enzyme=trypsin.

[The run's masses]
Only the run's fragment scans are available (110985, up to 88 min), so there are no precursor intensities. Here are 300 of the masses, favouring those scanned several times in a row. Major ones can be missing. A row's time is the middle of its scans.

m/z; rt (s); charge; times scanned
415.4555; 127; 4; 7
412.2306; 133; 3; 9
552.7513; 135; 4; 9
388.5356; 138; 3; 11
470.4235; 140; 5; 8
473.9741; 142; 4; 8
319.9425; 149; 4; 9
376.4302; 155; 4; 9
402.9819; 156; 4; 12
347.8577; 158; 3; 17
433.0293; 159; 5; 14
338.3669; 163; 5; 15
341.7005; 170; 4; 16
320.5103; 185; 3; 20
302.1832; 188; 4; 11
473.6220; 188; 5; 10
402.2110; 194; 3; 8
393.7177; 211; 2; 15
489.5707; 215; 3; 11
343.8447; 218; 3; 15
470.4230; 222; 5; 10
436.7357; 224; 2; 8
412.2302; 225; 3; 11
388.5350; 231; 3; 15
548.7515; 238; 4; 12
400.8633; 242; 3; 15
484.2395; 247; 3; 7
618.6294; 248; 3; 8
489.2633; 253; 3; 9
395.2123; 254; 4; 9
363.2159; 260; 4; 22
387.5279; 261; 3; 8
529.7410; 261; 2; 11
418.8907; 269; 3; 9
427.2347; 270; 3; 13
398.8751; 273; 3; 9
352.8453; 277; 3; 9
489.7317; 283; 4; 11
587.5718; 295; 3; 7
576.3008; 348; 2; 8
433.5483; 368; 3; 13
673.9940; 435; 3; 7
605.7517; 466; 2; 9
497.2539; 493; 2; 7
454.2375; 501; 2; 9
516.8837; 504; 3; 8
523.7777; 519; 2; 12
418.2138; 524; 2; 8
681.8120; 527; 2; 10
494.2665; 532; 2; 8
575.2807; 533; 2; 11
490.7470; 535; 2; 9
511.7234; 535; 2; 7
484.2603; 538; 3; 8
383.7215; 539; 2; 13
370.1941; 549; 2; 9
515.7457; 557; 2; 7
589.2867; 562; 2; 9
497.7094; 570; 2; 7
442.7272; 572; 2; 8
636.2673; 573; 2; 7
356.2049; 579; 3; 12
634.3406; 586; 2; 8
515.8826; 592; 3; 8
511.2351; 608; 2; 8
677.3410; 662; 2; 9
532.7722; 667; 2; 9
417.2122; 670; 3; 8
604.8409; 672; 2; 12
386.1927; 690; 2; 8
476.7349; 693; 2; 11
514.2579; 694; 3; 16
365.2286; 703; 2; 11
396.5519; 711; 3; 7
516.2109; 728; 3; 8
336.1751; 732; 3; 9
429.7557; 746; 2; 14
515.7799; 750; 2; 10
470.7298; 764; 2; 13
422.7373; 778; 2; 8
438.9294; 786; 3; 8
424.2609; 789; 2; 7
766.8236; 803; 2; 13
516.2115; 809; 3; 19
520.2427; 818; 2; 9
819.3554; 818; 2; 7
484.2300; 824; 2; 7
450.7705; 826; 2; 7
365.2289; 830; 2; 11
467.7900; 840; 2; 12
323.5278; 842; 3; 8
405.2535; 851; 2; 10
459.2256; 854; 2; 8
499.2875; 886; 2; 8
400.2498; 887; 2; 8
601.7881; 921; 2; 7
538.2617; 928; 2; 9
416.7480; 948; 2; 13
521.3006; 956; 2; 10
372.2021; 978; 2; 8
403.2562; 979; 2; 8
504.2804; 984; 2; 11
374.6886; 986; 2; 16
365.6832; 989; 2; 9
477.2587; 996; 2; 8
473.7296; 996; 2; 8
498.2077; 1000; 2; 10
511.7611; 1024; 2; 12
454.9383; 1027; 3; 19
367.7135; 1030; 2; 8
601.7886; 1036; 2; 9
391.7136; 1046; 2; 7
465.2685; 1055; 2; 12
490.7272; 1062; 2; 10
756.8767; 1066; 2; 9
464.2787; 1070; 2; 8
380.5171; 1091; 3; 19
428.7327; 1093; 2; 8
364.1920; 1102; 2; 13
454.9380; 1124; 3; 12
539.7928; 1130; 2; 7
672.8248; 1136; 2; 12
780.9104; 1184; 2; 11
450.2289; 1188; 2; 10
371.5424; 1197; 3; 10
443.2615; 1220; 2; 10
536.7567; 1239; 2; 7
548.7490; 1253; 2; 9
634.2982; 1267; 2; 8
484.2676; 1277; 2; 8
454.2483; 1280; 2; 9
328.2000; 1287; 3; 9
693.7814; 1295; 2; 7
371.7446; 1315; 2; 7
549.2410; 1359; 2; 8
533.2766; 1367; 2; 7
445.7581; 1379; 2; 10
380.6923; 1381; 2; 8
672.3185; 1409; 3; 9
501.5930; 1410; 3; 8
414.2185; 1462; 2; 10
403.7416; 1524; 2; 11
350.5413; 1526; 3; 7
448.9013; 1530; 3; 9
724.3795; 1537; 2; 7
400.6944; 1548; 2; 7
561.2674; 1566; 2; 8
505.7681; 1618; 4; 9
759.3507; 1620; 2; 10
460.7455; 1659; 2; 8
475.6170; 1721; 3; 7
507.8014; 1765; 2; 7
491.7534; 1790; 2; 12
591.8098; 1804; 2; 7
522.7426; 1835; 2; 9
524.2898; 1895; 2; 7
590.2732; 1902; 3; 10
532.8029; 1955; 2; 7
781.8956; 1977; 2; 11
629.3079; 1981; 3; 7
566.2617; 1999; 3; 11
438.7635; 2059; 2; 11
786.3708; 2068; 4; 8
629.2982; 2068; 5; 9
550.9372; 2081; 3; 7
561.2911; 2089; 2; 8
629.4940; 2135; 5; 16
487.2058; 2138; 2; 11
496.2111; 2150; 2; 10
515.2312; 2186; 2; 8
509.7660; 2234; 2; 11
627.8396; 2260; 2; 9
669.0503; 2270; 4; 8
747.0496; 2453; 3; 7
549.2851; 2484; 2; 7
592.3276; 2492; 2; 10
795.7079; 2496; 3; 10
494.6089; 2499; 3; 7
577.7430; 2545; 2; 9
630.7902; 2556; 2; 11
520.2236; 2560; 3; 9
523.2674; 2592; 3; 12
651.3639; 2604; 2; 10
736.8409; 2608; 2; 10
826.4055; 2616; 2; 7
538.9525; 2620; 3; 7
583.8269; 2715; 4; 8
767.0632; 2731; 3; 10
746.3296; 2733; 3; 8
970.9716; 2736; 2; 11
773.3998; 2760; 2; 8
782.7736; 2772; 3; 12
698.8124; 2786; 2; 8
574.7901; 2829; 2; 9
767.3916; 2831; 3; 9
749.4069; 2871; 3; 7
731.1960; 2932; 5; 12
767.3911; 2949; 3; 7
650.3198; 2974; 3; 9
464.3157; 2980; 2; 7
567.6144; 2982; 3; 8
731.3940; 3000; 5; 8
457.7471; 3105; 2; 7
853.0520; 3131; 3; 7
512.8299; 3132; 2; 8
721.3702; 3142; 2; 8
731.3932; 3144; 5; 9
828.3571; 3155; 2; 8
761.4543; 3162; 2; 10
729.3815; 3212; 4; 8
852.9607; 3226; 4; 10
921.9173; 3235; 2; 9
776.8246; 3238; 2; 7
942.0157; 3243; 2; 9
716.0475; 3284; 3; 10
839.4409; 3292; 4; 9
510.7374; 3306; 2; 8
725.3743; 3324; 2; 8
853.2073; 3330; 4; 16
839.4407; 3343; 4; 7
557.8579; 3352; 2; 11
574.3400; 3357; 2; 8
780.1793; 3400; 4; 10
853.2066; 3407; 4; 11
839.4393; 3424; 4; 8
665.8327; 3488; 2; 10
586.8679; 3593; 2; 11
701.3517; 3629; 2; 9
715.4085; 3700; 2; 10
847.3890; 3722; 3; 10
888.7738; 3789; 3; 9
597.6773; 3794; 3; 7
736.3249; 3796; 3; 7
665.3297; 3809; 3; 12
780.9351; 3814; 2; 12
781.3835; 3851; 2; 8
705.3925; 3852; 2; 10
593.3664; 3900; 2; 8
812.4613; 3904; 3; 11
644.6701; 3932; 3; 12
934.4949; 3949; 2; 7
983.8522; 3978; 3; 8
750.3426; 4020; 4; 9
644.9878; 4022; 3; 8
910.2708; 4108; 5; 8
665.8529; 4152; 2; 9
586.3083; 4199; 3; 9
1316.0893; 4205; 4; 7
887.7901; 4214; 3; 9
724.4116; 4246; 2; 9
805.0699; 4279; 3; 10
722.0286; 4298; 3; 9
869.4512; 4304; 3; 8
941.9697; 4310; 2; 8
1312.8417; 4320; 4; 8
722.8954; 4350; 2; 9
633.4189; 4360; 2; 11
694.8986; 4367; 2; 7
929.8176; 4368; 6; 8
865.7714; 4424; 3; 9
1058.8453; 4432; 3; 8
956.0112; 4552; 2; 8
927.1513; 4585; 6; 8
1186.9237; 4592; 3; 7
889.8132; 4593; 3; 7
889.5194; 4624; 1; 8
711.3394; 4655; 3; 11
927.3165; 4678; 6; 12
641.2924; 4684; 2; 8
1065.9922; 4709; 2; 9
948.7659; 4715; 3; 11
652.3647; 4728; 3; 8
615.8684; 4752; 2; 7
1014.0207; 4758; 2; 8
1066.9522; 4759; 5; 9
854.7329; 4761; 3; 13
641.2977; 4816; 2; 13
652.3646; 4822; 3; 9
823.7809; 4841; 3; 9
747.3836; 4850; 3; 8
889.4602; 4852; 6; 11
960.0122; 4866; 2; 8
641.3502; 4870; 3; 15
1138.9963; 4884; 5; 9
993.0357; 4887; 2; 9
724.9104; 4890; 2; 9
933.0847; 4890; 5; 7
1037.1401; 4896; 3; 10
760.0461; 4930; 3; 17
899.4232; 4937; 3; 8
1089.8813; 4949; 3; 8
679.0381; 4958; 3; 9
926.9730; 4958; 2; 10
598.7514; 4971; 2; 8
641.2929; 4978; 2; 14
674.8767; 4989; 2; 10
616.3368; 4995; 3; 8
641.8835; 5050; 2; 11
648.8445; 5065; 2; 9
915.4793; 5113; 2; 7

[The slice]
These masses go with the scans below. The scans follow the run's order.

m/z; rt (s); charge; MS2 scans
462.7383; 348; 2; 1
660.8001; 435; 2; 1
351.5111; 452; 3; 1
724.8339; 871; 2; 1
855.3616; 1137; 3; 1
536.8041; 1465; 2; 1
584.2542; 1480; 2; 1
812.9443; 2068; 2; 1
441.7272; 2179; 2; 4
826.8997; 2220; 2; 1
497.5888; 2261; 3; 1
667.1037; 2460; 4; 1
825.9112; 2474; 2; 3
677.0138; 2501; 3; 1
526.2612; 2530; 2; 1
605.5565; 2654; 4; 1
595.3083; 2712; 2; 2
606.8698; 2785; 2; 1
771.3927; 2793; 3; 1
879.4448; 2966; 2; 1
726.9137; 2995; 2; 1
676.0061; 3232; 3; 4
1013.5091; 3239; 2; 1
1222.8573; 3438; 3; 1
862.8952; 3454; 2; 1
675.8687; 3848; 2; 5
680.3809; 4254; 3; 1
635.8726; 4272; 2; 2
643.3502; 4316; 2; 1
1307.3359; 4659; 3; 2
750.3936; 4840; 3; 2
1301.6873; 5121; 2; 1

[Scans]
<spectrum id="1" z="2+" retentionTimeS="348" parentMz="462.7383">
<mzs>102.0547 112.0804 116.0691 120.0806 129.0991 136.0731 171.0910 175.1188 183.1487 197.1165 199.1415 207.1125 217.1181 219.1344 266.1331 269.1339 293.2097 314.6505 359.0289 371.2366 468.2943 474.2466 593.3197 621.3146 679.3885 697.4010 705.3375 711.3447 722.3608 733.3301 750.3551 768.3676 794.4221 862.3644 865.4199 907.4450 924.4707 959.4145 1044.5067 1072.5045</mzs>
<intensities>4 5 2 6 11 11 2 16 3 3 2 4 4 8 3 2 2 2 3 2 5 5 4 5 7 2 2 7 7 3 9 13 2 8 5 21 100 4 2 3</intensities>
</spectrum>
Proposed sequence: RGPYFER
P(correct): 0.98
Assignments: y1 = 175.1188, y5 = 711.3447, y6 = 768.3676, b4 = 474.2466, b5 = 621.3146, b6 = 750.3551, b6-NH3 = 733.3301, a5 = 593.3197, a6 = 722.3608, parent = 924.4707, Imm-E = 102.0547, Imm-F = 120.0806, Imm-Y = 136.0731

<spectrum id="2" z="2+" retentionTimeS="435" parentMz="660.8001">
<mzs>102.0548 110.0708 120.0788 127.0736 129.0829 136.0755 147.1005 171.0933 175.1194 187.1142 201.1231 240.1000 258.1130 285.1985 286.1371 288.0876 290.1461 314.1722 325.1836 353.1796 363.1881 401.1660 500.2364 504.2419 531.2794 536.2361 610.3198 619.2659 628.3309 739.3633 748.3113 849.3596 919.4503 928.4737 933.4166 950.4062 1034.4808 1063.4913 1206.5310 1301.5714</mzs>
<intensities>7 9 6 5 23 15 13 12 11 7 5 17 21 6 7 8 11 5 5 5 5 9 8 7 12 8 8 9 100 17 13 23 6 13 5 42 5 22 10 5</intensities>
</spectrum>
Proposed sequence: EQITTEDVDDR
P(correct): 0.99
Assignments: y1 = 175.1194, y2 = 290.1461, y4 = 504.2419, y5 = 619.2659, y6 = 748.3113, y7 = 849.3596, y8 = 950.4062, y9 = 1063.4913, b2-H2O = 240.1000, b3-H2O = 353.1796, a1 = 102.0548

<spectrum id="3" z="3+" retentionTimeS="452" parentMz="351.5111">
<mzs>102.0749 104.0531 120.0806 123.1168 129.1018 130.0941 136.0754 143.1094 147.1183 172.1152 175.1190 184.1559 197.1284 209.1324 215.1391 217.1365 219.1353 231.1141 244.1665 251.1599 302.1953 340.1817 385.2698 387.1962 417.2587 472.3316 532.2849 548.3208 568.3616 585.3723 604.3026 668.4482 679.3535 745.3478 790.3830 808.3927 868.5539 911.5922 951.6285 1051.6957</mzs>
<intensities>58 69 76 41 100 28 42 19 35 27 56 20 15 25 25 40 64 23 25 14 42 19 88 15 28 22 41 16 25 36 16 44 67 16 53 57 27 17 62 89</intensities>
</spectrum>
Proposed sequence: MIEFDNKR
P(correct): 0.99
Assignments: y1 = 175.1190, y3 = 417.2587, y3++ = 209.1324, y4 = 532.2849, y5 = 679.3535, y5++ = 340.1817, y6 = 808.3927, y6-H2O = 790.3830, a2 = 217.1365, Imm-M = 104.0531, Imm-F = 120.0806

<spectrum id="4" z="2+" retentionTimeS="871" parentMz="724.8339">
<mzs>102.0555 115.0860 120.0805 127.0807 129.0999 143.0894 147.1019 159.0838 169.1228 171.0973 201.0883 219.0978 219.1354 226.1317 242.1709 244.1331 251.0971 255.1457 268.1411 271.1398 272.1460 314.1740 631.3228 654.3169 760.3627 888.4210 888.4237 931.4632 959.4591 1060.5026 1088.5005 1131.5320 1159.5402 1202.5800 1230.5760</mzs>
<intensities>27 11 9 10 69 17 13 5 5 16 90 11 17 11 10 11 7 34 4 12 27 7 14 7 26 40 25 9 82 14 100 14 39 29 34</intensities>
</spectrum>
Proposed sequence: DYRPVEQAEAAEA
P(correct): 0.99
Assignments: y2 = 219.0978, b5 = 631.3228, b6 = 760.3627, b7 = 888.4210, b8 = 959.4591, b9 = 1088.5005, b10 = 1159.5402, b11 = 1230.5760, y2-H2O = 201.0883, a8 = 931.4632, a9 = 1060.5026, a11 = 1202.5800, Imm-E = 102.0555

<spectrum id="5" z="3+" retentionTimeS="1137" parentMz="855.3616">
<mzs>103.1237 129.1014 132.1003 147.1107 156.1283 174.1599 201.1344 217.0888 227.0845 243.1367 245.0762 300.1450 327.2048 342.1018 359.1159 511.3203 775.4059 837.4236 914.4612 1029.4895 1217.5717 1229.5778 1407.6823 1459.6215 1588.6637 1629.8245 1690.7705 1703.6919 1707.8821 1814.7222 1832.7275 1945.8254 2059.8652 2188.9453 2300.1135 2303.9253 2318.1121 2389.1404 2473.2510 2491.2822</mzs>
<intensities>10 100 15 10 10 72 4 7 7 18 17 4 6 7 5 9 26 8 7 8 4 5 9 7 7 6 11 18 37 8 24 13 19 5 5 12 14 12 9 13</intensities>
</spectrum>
Proposed sequence: KKQEEEAADEADDEDELDQDEL
P(correct): 0.99
Assignments: y1 = 132.1003, b2++ = 129.1014, b8 = 914.4612, b9 = 1029.4895, b11 = 1229.5778, b13 = 1459.6215, b14 = 1588.6637, b15 = 1703.6919, b16 = 1832.7275, b17 = 1945.8254, b20 = 2303.9253, y2-H2O = 243.1367, b16-H2O = 1814.7222, internal DE = 245.0762

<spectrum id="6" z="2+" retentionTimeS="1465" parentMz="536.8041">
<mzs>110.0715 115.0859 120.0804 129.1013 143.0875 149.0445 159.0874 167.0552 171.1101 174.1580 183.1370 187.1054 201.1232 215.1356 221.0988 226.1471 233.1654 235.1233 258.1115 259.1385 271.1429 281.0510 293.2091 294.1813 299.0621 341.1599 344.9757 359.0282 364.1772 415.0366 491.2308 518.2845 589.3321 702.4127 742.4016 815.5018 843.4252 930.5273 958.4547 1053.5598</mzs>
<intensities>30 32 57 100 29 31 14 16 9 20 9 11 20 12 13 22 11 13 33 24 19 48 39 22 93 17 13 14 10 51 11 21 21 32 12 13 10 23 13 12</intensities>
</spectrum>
Proposed sequence: QELIQSLNK
P(correct): 0.90
Assignments: y5 = 589.3321, y6 = 702.4127, y7 = 815.5018, b2 = 258.1115, y1-H2O = 129.1013

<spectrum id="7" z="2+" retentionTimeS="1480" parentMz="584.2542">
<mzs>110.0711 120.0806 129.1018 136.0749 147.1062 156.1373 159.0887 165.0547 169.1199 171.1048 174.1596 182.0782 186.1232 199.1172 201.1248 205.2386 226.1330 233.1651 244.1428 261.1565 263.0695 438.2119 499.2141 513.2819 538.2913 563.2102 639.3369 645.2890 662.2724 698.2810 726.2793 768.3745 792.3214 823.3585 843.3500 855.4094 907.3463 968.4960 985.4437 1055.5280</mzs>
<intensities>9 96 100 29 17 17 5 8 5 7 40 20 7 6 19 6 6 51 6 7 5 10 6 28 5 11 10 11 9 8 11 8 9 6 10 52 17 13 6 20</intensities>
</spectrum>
Proposed sequence: FLDM(ox)GKDYY
P(correct): 0.85
Assignments: y1 = 182.0782, y5 = 645.2890, y6 = 792.3214, y7 = 907.3463, b2 = 261.1565, b7 = 823.3585, y7-CH4SO = 843.3500, a2 = 233.1651, Imm-F = 120.0806, Imm-Y = 136.0749

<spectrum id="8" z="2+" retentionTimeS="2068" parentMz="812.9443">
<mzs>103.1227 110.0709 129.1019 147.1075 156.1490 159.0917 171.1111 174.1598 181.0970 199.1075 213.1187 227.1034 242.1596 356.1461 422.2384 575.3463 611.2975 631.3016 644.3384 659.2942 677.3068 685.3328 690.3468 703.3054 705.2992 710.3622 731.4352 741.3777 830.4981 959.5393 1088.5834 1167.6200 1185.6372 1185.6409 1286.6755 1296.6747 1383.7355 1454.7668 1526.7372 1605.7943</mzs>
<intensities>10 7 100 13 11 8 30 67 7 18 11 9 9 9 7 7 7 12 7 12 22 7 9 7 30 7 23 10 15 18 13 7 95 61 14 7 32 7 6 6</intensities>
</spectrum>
Proposed sequence: LGAPTPEEVGVVETVK
P(correct): 0.99
Assignments: y5 = 575.3463, y7 = 731.4352, y8 = 830.4981, y9 = 959.5393, y10 = 1088.5834, y11 = 1185.6372, y12 = 1286.6755, y13 = 1383.7355, y14 = 1454.7668, b2 = 171.1111, y1-H2O = 129.1019, y11-H2O = 1167.6200, b5-H2O = 422.2384, internal PEE = 356.1461

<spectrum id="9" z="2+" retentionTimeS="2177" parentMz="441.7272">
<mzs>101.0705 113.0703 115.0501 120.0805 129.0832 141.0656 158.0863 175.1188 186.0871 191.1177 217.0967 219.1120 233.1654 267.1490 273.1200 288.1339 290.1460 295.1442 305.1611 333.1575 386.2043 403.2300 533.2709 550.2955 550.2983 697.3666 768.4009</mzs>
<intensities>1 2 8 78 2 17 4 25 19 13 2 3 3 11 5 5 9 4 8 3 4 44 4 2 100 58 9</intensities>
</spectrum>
Proposed sequence: GGAFFLDR
P(correct): 0.99
Assignments: y1 = 175.1188, y2 = 290.1460, y3 = 403.2300, y4 = 550.2983, y5 = 697.3666, y6 = 768.4009, b2 = 115.0501, b3 = 186.0871, b4 = 333.1575, y2-NH3 = 273.1200, y3-NH3 = 386.2043, y4-NH3 = 533.2709, a4 = 305.1611, internal AF-CO = 191.1177, internal AF = 219.1120, internal FF-CO = 267.1490, internal FF = 295.1442, Imm-F = 120.0805

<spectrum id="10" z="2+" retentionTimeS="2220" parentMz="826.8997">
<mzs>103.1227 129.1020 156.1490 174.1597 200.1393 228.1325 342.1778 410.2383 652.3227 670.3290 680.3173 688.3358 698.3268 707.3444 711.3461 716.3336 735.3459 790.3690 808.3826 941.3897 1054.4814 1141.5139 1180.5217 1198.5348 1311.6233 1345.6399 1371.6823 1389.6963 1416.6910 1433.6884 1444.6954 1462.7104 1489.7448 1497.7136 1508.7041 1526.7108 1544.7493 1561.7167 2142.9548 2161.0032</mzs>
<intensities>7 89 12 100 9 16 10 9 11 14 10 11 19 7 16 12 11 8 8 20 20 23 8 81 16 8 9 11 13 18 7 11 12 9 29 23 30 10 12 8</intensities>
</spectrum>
Proposed sequence: GGINLGSLDDNAYSTR
P(correct): 0.90
Assignments: y6 = 711.3461, y8 = 941.3897, y9 = 1054.4814, y10 = 1141.5139, y11 = 1198.5348, y12 = 1311.6233, b3 = 228.1325, b4 = 342.1778, y11-H2O = 1180.5217, a3 = 200.1393

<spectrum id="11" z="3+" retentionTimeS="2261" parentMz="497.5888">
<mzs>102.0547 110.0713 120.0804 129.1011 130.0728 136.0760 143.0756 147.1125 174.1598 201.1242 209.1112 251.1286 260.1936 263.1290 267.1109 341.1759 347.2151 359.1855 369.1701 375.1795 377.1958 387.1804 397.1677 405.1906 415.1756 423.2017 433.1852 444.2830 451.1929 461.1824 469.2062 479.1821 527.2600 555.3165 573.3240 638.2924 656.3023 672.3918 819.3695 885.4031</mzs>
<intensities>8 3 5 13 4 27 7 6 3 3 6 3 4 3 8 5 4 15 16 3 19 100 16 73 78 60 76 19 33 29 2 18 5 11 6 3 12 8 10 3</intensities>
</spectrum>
Proposed sequence: EHFLEYVEPSLK
P(correct): 0.99
Assignments: y1 = 147.1125, y2 = 260.1936, y4 = 444.2830, y5 = 573.3240, y6 = 672.3918, b2 = 267.1109, b4 = 527.2600, b5 = 656.3023, b6 = 819.3695, y1-H2O = 129.1011, y5-H2O = 555.3165, b5-H2O = 638.2924, a1 = 102.0547, Imm-H = 110.0713, Imm-F = 120.0804, Imm-Y = 136.0760

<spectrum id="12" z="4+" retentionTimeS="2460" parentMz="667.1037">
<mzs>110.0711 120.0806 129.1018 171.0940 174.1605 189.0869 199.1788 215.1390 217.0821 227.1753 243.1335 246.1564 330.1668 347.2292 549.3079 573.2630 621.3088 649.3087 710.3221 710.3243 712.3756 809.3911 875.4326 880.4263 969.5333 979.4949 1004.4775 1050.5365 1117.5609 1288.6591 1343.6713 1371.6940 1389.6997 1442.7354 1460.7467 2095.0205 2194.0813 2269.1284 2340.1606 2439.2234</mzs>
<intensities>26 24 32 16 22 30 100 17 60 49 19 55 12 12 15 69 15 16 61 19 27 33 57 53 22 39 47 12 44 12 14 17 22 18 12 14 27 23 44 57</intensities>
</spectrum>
Proposed sequence: LIVATTRPETIFGDTAVAVHPDDAR
P(correct): 0.90
Assignments: y2 = 246.1564, y5 = 573.2630, y6 = 710.3221, y7 = 809.3911, y8 = 880.4263, y9 = 979.4949, y10 = 1050.5365, y21 = 2269.1284, y22 = 2340.1606, y23 = 2439.2234, b2 = 227.1753, b19-H2O++ = 969.5333, a2 = 199.1788, internal DT-CO = 189.0869, internal TI = 215.1390, internal DT = 217.0821, Imm-H = 110.0711, Imm-F = 120.0806

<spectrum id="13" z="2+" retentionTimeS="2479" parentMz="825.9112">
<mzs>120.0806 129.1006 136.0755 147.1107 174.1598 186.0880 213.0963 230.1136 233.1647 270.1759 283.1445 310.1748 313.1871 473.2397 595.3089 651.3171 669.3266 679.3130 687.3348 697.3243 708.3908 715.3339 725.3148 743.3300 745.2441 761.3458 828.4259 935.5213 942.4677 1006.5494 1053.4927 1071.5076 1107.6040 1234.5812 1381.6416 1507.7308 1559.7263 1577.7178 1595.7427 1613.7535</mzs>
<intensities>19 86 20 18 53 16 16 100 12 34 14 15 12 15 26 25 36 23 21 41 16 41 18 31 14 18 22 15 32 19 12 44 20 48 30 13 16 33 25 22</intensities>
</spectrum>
Proposed sequence: GVIFYENGGQLYYK
P(correct): 0.99
Assignments: y1 = 147.1107, y2 = 310.1748, y3 = 473.2397, y7 = 828.4259, y8 = 942.4677, y9 = 1071.5076, y10 = 1234.5812, y11 = 1381.6416, y9-H2O = 1053.4927, a2 = 129.1006, Imm-F = 120.0806, Imm-Y = 136.0755

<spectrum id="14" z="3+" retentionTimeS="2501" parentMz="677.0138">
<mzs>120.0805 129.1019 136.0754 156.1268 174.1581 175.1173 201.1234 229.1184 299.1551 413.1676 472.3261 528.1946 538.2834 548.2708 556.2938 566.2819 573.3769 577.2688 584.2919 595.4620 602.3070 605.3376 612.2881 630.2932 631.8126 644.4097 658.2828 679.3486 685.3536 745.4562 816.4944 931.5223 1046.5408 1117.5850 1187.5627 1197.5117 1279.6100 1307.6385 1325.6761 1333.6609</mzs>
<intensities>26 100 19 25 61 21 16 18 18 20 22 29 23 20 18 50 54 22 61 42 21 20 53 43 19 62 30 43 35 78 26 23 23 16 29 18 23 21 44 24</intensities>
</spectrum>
Proposed sequence: LLDGSGAAPEADDATATAILR with an M+1 precursor
P(correct): 0.99
Assignments: y1 = 175.1173, y4 = 472.3261, y5 = 573.3769, y6 = 644.4097, y7 = 745.4562, y8 = 816.4944, y9 = 931.5223, y10 = 1046.5408, y11 = 1117.5850, b8 = 685.3536, y13-H2O = 1325.6761, internal PEAD = 413.1676, internal PEADD = 528.1946

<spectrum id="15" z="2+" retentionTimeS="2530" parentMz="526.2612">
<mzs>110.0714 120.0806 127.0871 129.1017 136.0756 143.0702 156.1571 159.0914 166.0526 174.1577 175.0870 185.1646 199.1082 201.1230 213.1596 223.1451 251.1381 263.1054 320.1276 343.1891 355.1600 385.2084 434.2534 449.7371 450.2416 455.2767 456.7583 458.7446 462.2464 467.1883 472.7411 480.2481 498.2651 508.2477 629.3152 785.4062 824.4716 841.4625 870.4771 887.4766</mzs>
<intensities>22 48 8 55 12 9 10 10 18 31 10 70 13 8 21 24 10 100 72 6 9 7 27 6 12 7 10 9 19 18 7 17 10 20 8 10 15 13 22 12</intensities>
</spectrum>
Proposed sequence: VIGDVTFGPM(ox)
P(correct): 0.98
Assignments: y1 = 166.0526, y2 = 263.1054, y3 = 320.1276, y4 = 467.1883, b2 = 213.1596, b4 = 385.2084, y2-CH4SO = 199.1082, a2 = 185.1646, internal VT = 201.1230, Imm-F = 120.0806

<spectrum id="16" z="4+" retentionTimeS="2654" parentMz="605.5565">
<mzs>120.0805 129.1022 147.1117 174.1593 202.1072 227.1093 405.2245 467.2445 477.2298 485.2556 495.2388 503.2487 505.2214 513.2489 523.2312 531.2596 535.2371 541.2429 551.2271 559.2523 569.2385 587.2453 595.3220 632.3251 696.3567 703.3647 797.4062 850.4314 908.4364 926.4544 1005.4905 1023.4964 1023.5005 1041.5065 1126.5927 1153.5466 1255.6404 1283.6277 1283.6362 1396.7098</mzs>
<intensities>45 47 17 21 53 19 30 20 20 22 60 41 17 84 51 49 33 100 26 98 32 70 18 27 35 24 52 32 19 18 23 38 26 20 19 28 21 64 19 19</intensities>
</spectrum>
Proposed sequence: LEHGDKVDIFEIPETGEYSIK
P(correct): 0.90
Assignments: y1 = 147.1117, y6 = 696.3567, y7 = 797.4062, y8 = 926.4544, y9 = 1023.5005, b11 = 1283.6277, b12 = 1396.7098, y1-H2O = 129.1022, y8-H2O = 908.4364, y9-H2O = 1005.4905, y9-H2O++ = 503.2487, a11 = 1255.6404, Imm-F = 120.0805

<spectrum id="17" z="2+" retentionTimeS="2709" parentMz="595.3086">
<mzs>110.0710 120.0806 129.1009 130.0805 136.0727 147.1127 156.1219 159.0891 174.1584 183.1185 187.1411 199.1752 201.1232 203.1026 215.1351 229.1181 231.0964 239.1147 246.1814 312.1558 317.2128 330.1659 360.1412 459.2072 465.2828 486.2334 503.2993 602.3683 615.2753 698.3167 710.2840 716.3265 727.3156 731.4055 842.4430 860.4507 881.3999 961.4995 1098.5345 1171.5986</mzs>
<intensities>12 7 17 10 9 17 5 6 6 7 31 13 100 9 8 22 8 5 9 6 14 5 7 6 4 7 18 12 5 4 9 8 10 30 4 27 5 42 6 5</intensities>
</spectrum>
Proposed sequence: DLTEEVWAVK
P(correct): 0.99
Assignments: y1 = 147.1127, y2 = 246.1814, y4 = 503.2993, y5 = 602.3683, y6 = 731.4055, y7 = 860.4507, y8 = 961.4995, b2 = 229.1181, b3 = 330.1659, b4 = 459.2072, y1-H2O = 129.1009, y7-H2O = 842.4430, b3-H2O = 312.1558, a2 = 201.1232, internal TE-CO = 203.1026, internal TE = 231.0964, internal TEE = 360.1412, internal EVWA = 486.2334, Imm-W = 159.0891

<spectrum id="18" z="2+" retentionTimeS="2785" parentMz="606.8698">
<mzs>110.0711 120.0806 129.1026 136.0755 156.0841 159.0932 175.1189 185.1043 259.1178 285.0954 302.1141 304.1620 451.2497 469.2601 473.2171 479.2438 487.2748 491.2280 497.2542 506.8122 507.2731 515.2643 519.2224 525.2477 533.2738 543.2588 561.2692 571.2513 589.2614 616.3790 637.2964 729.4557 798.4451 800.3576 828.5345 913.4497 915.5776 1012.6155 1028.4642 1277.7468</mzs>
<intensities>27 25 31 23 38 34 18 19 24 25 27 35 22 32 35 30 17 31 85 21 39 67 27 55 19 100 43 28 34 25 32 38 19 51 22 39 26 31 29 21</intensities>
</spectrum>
Proposed sequence: ISPSVLQVITR
P(correct): 0.90
Assignments: y1 = 175.1189, y5 = 616.3790, y6 = 729.4557, y7 = 828.5345, y8 = 915.5776, y9 = 1012.6155, y9++ = 506.8122

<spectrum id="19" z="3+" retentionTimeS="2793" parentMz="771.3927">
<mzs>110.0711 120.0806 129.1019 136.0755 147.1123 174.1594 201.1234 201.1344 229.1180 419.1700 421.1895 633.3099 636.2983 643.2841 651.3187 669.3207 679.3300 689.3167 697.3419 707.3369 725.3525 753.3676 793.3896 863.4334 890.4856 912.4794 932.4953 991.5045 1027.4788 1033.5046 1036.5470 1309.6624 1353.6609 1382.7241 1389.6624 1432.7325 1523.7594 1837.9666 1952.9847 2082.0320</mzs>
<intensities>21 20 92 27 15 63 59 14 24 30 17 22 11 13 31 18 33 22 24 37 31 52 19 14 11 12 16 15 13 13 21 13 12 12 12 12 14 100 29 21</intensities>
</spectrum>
Proposed sequence: DLEEVNDLHSLDKDLLQDAK with an M+2 precursor
P(correct): 0.80
Assignments: y1 = 147.1123, y12 = 1382.7241, y16++ = 912.4794, y17 = 1952.9847, y18 = 2082.0320, b2 = 229.1180, b11++ = 633.3099, y1-H2O = 129.1019, a2 = 201.1234, Imm-H = 110.0711

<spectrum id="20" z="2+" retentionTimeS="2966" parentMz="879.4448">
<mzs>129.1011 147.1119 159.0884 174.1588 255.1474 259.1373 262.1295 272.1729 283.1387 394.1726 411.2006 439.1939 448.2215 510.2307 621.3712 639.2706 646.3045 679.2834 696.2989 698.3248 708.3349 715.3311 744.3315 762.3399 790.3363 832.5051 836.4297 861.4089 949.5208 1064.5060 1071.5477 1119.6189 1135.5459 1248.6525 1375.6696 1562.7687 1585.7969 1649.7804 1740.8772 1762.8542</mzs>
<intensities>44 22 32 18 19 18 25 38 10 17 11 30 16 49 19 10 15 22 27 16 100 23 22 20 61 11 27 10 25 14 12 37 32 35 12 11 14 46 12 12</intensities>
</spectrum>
Proposed sequence: (pyro)-QVNNAEGILKPYWDK
P(correct): 0.99
Assignments: y1 = 147.1119, y3 = 448.2215, y5 = 708.3349, y6 = 836.4297, y7 = 949.5208, y9 = 1119.6189, y10 = 1248.6525, b4 = 439.1939, b5 = 510.2307, b6 = 639.2706, b7 = 696.2989, y1-H2O = 129.1011, a4 = 411.2006

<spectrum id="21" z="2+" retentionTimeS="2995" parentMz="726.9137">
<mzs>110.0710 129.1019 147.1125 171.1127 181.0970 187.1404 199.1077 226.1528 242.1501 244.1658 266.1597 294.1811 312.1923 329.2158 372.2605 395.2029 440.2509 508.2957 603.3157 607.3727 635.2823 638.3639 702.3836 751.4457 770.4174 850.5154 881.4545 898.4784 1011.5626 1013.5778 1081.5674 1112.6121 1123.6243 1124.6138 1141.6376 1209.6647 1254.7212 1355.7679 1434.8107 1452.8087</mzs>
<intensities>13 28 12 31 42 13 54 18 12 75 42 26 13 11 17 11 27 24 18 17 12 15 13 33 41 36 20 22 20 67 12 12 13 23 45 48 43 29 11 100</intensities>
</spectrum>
Proposed sequence: PTIQYVLEHKPK
P(correct): 0.99
Assignments: y1 = 147.1125, y2 = 244.1658, y3 = 372.2605, y5 = 638.3639, y6 = 751.4457, y7 = 850.5154, y8 = 1013.5778, y9 = 1141.6376, y10 = 1254.7212, y11 = 1355.7679, b2 = 199.1077, b3 = 312.1923, b4 = 440.2509, b5 = 603.3157, b6 = 702.3836, b9 = 1081.5674, b10 = 1209.6647, y1-H2O = 129.1019, y9-H2O = 1123.6243, y9-NH3 = 1124.6138, b2-H2O = 181.0970, b3-H2O = 294.1811, a2 = 171.1127, internal IQ = 242.1501, internal HK = 266.1597, internal EHK = 395.2029, Imm-H = 110.0710

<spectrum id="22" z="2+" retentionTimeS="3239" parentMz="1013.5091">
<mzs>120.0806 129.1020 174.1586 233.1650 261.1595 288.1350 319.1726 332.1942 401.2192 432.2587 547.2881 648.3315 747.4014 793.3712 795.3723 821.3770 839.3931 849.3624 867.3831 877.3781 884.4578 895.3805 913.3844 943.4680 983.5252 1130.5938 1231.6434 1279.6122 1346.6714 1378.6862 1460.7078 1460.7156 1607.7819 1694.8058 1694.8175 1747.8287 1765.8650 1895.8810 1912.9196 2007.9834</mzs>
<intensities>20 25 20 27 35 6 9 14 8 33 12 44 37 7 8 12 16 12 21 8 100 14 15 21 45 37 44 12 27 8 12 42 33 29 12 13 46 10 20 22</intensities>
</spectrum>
Proposed sequence: IFASFNDTFVHVTDLSGR
P(correct): 0.99
Assignments: y3 = 319.1726, y4 = 432.2587, y5 = 547.2881, y6 = 648.3315, y7 = 747.4014, y8 = 884.4578, y9 = 983.5252, y10 = 1130.5938, y11 = 1231.6434, y12 = 1346.6714, y13 = 1460.7156, y14 = 1607.7819, y15 = 1694.8175, y16 = 1765.8650, y17 = 1912.9196, b2 = 261.1595, b3 = 332.1942, b7 = 795.3723, b11 = 1279.6122, b12 = 1378.6862, y15-NH3++ = 839.3931, y16-H2O = 1747.8287, y17-NH3 = 1895.8810, b4-H2O = 401.2192, a2 = 233.1650, Imm-F = 120.0806

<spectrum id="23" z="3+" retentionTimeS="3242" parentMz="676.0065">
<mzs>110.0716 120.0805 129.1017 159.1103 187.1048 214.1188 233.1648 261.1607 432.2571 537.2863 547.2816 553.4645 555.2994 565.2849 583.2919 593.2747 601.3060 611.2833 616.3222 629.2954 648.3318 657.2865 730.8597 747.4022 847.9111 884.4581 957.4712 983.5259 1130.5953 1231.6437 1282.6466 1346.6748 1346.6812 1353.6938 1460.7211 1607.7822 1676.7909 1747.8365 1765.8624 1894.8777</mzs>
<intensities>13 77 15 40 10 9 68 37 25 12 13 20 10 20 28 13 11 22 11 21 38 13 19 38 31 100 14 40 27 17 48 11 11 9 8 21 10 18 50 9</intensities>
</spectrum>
The same neutral mass as scan 22, in a different charge state and at about the same time. Recurring here: scan 22's y8, y9, y10, y11, y12, y13, y14 and y16.
Proposed sequence: IFASFNDTFVHVTDLSGR
P(correct): 0.99
Assignments: y4 = 432.2571, y5 = 547.2816, y6 = 648.3318, y7 = 747.4022, y8 = 884.4581, y9 = 983.5259, y10 = 1130.5953, y11 = 1231.6437, y11++ = 616.3222, y12 = 1346.6748, y13 = 1460.7211, y13++ = 730.8597, y14 = 1607.7822, y15++ = 847.9111, y16 = 1765.8624, b2 = 261.1607, y15-H2O = 1676.7909, y16-H2O = 1747.8365, a2 = 233.1648, Imm-H = 110.0716, Imm-F = 120.0805

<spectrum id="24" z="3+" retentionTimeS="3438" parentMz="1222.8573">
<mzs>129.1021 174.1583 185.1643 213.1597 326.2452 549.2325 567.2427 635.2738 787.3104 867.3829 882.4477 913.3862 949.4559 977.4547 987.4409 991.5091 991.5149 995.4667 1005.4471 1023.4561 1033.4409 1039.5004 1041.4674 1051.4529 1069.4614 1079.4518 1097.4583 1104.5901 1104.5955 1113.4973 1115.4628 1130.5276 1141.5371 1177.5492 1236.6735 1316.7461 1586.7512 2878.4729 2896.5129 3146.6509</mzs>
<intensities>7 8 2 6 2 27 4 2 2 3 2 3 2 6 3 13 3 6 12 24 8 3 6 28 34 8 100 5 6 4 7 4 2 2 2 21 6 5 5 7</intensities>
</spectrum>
Proposed sequence: unknown

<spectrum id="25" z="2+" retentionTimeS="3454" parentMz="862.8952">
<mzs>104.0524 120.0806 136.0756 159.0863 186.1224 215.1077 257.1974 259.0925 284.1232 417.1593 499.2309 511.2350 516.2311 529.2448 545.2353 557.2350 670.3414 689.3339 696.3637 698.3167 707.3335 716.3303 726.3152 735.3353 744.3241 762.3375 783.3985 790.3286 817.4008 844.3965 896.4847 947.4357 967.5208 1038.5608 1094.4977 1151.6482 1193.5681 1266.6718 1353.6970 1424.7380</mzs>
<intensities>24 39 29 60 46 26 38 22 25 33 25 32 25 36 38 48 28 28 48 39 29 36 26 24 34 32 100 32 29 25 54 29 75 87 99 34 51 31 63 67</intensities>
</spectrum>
Proposed sequence: VDMWVFEEQIDGEK
P(correct): 0.90
Assignments: y6 = 689.3339, y8 = 947.4357, y9 = 1094.4977, y10 = 1193.5681, Imm-M = 104.0524, Imm-F = 120.0806

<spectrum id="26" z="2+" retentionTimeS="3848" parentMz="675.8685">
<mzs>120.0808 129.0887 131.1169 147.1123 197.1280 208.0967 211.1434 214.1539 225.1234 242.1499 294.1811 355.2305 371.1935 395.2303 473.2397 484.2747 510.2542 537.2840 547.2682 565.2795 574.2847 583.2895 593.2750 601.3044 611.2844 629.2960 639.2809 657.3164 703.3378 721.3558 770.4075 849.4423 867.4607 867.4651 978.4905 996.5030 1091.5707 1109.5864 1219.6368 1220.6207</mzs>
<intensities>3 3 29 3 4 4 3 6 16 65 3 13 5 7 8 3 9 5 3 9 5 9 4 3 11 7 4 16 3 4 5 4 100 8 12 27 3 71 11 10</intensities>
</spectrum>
Proposed sequence: LQLEPLFDTFK
P(correct): 0.99
Assignments: y1 = 147.1123, y2 = 294.1811, y3 = 395.2303, y4 = 510.2542, y5 = 657.3164, y6 = 770.4075, y7 = 867.4607, y8 = 996.5030, y9 = 1109.5864, b2 = 242.1499, b3 = 355.2305, b4 = 484.2747, y7-H2O = 849.4423, y8-H2O = 978.4905, y9-H2O = 1091.5707, y10-H2O = 1219.6368, y10-NH3 = 1220.6207, b2-NH3 = 225.1234, a2 = 214.1539, internal PL = 211.1434, internal QLE = 371.1935, internal PLFD = 473.2397, internal PLFDT = 574.2847, internal PLFDTF = 721.3558, Imm-F = 120.0808

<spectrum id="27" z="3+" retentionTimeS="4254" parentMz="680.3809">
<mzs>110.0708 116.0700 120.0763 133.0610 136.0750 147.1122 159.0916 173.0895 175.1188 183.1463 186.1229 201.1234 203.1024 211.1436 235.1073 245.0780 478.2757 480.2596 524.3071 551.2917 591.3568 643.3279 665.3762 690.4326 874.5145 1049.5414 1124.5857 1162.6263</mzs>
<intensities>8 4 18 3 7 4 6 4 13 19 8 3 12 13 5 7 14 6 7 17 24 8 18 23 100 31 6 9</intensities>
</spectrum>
Proposed sequence: HGVLALVDEDLPIIAFGTR with an M+3 precursor
P(correct): 0.90
Assignments: y1 = 175.1188, y4 = 480.2596, y5 = 551.2917, y8 = 874.5145, b5 = 478.2757, b6 = 591.3568, b7 = 690.4326, b10 = 1049.5414, b11 = 1162.6263, internal LP = 211.1436, internal DE = 245.0780, Imm-H = 110.0708

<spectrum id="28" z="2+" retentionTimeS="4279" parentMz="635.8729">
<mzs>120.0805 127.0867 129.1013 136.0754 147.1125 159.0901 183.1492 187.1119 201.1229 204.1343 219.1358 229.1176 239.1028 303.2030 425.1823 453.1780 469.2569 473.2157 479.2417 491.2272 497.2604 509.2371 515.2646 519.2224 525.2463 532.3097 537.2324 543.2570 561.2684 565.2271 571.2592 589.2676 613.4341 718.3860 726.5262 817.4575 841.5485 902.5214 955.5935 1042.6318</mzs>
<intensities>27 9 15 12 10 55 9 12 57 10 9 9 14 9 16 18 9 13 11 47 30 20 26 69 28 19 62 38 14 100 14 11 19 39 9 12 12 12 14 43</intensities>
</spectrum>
Proposed sequence: DISNDILLIVR
P(correct): 0.99
Assignments: y5 = 613.4341, y6 = 726.5262, y7 = 841.5485, y8 = 955.5935, y9 = 1042.6318, b2 = 229.1176, a2 = 201.1229

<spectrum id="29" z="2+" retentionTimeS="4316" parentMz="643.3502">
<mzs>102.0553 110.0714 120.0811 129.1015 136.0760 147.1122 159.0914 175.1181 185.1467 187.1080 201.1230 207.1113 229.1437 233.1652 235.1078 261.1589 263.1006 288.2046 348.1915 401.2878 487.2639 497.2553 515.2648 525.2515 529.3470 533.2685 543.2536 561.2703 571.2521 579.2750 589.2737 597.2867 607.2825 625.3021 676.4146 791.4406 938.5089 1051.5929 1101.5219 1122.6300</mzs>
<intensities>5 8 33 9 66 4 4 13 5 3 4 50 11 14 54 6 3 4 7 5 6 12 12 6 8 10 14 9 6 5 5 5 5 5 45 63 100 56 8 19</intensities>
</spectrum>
Proposed sequence: YALFDFQILR
P(correct): 0.99
Assignments: y1 = 175.1181, y2 = 288.2046, y3 = 401.2878, y4 = 529.3470, y5 = 676.4146, y6 = 791.4406, y7 = 938.5089, y8 = 1051.5929, y9 = 1122.6300, b2 = 235.1078, b3 = 348.1915, a2 = 207.1113, internal LF-CO = 233.1652, internal LF = 261.1589, internal FD = 263.1006, Imm-F = 120.0811, Imm-Y = 136.0760

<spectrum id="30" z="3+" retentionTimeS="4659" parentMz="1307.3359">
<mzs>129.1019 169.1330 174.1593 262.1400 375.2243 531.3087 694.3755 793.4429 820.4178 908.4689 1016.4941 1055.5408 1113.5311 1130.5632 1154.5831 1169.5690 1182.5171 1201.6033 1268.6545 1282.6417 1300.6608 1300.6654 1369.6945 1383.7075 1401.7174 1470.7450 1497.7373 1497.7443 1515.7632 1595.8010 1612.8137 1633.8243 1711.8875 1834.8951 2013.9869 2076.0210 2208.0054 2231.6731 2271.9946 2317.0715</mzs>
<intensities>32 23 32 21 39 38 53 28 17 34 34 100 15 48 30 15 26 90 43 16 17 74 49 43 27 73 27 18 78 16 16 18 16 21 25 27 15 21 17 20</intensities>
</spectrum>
Proposed sequence: FVKENLFFTHQLAVTNPVSNYTTNVFDVYGVIDK
P(correct): 0.90
Assignments: y2 = 262.1400, y3 = 375.2243, y5 = 531.3087, y6 = 694.3755, y7 = 793.4429, y8 = 908.4689, y9 = 1055.5408, y11 = 1268.6545, y12 = 1369.6945, y13 = 1470.7450, y14 = 1633.8243, y16 = 1834.8951, b24++ = 1383.7075, y1-H2O = 129.1019, y18-NH3 = 2013.9869, b26-H2O++ = 1497.7443

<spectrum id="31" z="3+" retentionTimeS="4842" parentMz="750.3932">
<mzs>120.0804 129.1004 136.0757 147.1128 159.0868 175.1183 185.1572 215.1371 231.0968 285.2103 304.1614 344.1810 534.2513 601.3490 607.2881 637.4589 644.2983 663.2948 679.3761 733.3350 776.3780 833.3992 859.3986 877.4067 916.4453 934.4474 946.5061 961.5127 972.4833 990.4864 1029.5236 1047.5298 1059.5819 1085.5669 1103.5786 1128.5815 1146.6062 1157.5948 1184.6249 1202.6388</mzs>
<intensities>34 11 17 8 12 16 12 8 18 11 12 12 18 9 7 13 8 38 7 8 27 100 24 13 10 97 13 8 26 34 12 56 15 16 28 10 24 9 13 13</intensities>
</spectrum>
Proposed sequence: FGETGGLGGTLLVLTGIETEER
P(correct): 0.99
Assignments: y1 = 175.1183, y2 = 304.1614, y4 = 534.2513, y5 = 663.2948, y6 = 776.3780, y7 = 833.3992, y8 = 934.4474, y9 = 1047.5298, y10 = 1146.6062, b10 = 877.4067, b11 = 990.4864, b12 = 1103.5786, b13 = 1202.6388, y8-H2O = 916.4453, y9-H2O = 1029.5236, y10-H2O = 1128.5815, b7-H2O = 644.2983, b10-H2O = 859.3986, b11-H2O = 972.4833, b12-H2O = 1085.5669, b13-H2O = 1184.6249, internal TL = 215.1371, internal ET = 231.0968, internal IET = 344.1810, Imm-F = 120.0804

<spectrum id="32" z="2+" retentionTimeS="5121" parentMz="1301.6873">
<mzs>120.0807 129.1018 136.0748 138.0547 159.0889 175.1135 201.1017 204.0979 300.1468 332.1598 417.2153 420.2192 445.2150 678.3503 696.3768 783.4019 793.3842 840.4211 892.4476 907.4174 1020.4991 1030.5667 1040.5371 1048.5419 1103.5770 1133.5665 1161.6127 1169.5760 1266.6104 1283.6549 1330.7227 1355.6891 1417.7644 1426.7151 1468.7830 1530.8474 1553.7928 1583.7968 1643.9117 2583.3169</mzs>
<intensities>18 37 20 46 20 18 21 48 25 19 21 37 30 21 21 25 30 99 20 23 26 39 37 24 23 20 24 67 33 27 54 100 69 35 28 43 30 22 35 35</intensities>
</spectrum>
Proposed sequence: LDASYDLELLLGHLGVVDAFQQGK with an M+1 precursor
P(correct): 0.90
Assignments: y6 = 678.3503, y7 = 793.3842, y8 = 892.4476, y10 = 1048.5419, y11 = 1161.6127, y13 = 1355.6891, y14 = 1468.7830, b8 = 907.4174, b9 = 1020.4991, b10 = 1133.5665, b14 = 1553.7928, y1-H2O = 129.1018, Imm-F = 120.0807, Imm-Y = 136.0748

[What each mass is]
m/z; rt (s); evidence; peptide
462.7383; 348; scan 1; RGPYFER
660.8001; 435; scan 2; EQITTEDVDDR
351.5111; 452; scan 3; MIEFDNKR
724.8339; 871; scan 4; DYRPVEQAEAAEA
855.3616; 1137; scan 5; KKQEEEAADEADDEDELDQDEL
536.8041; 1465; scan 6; QELIQSLNK
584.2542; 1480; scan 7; FLDM(ox)GKDYY
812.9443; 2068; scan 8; LGAPTPEEVGVVETVK
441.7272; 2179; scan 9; GGAFFLDR
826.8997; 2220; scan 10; GGINLGSLDDNAYSTR
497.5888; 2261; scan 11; EHFLEYVEPSLK
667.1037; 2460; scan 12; LIVATTRPETIFGDTAVAVHPDDAR
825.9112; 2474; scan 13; GVIFYENGGQLYYK
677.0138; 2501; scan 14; LLDGSGAAPEADDATATAILR with an M+1 precursor
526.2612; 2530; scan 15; VIGDVTFGPM(ox)
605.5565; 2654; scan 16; LEHGDKVDIFEIPETGEYSIK
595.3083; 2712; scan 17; DLTEEVWAVK
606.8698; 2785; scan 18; ISPSVLQVITR
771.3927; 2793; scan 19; DLEEVNDLHSLDKDLLQDAK with an M+2 precursor (uncertain)
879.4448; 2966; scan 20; (pyro)-QVNNAEGILKPYWDK
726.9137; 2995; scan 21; PTIQYVLEHKPK
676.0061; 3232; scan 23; IFASFNDTFVHVTDLSGR
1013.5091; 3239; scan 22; IFASFNDTFVHVTDLSGR
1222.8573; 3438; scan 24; not assigned
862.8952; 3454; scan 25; VDMWVFEEQIDGEK
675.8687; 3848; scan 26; LQLEPLFDTFK
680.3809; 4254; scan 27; HGVLALVDEDLPIIAFGTR with an M+3 precursor
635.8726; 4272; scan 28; DISNDILLIVR
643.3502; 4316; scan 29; YALFDFQILR
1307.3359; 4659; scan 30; FVKENLFFTHQLAVTNPVSNYTTNVFDVYGVIDK
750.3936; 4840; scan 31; FGETGGLGGTLLVLTGIETEER
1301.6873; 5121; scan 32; LDASYDLELLLGHLGVVDAFQQGK with an M+1 precursor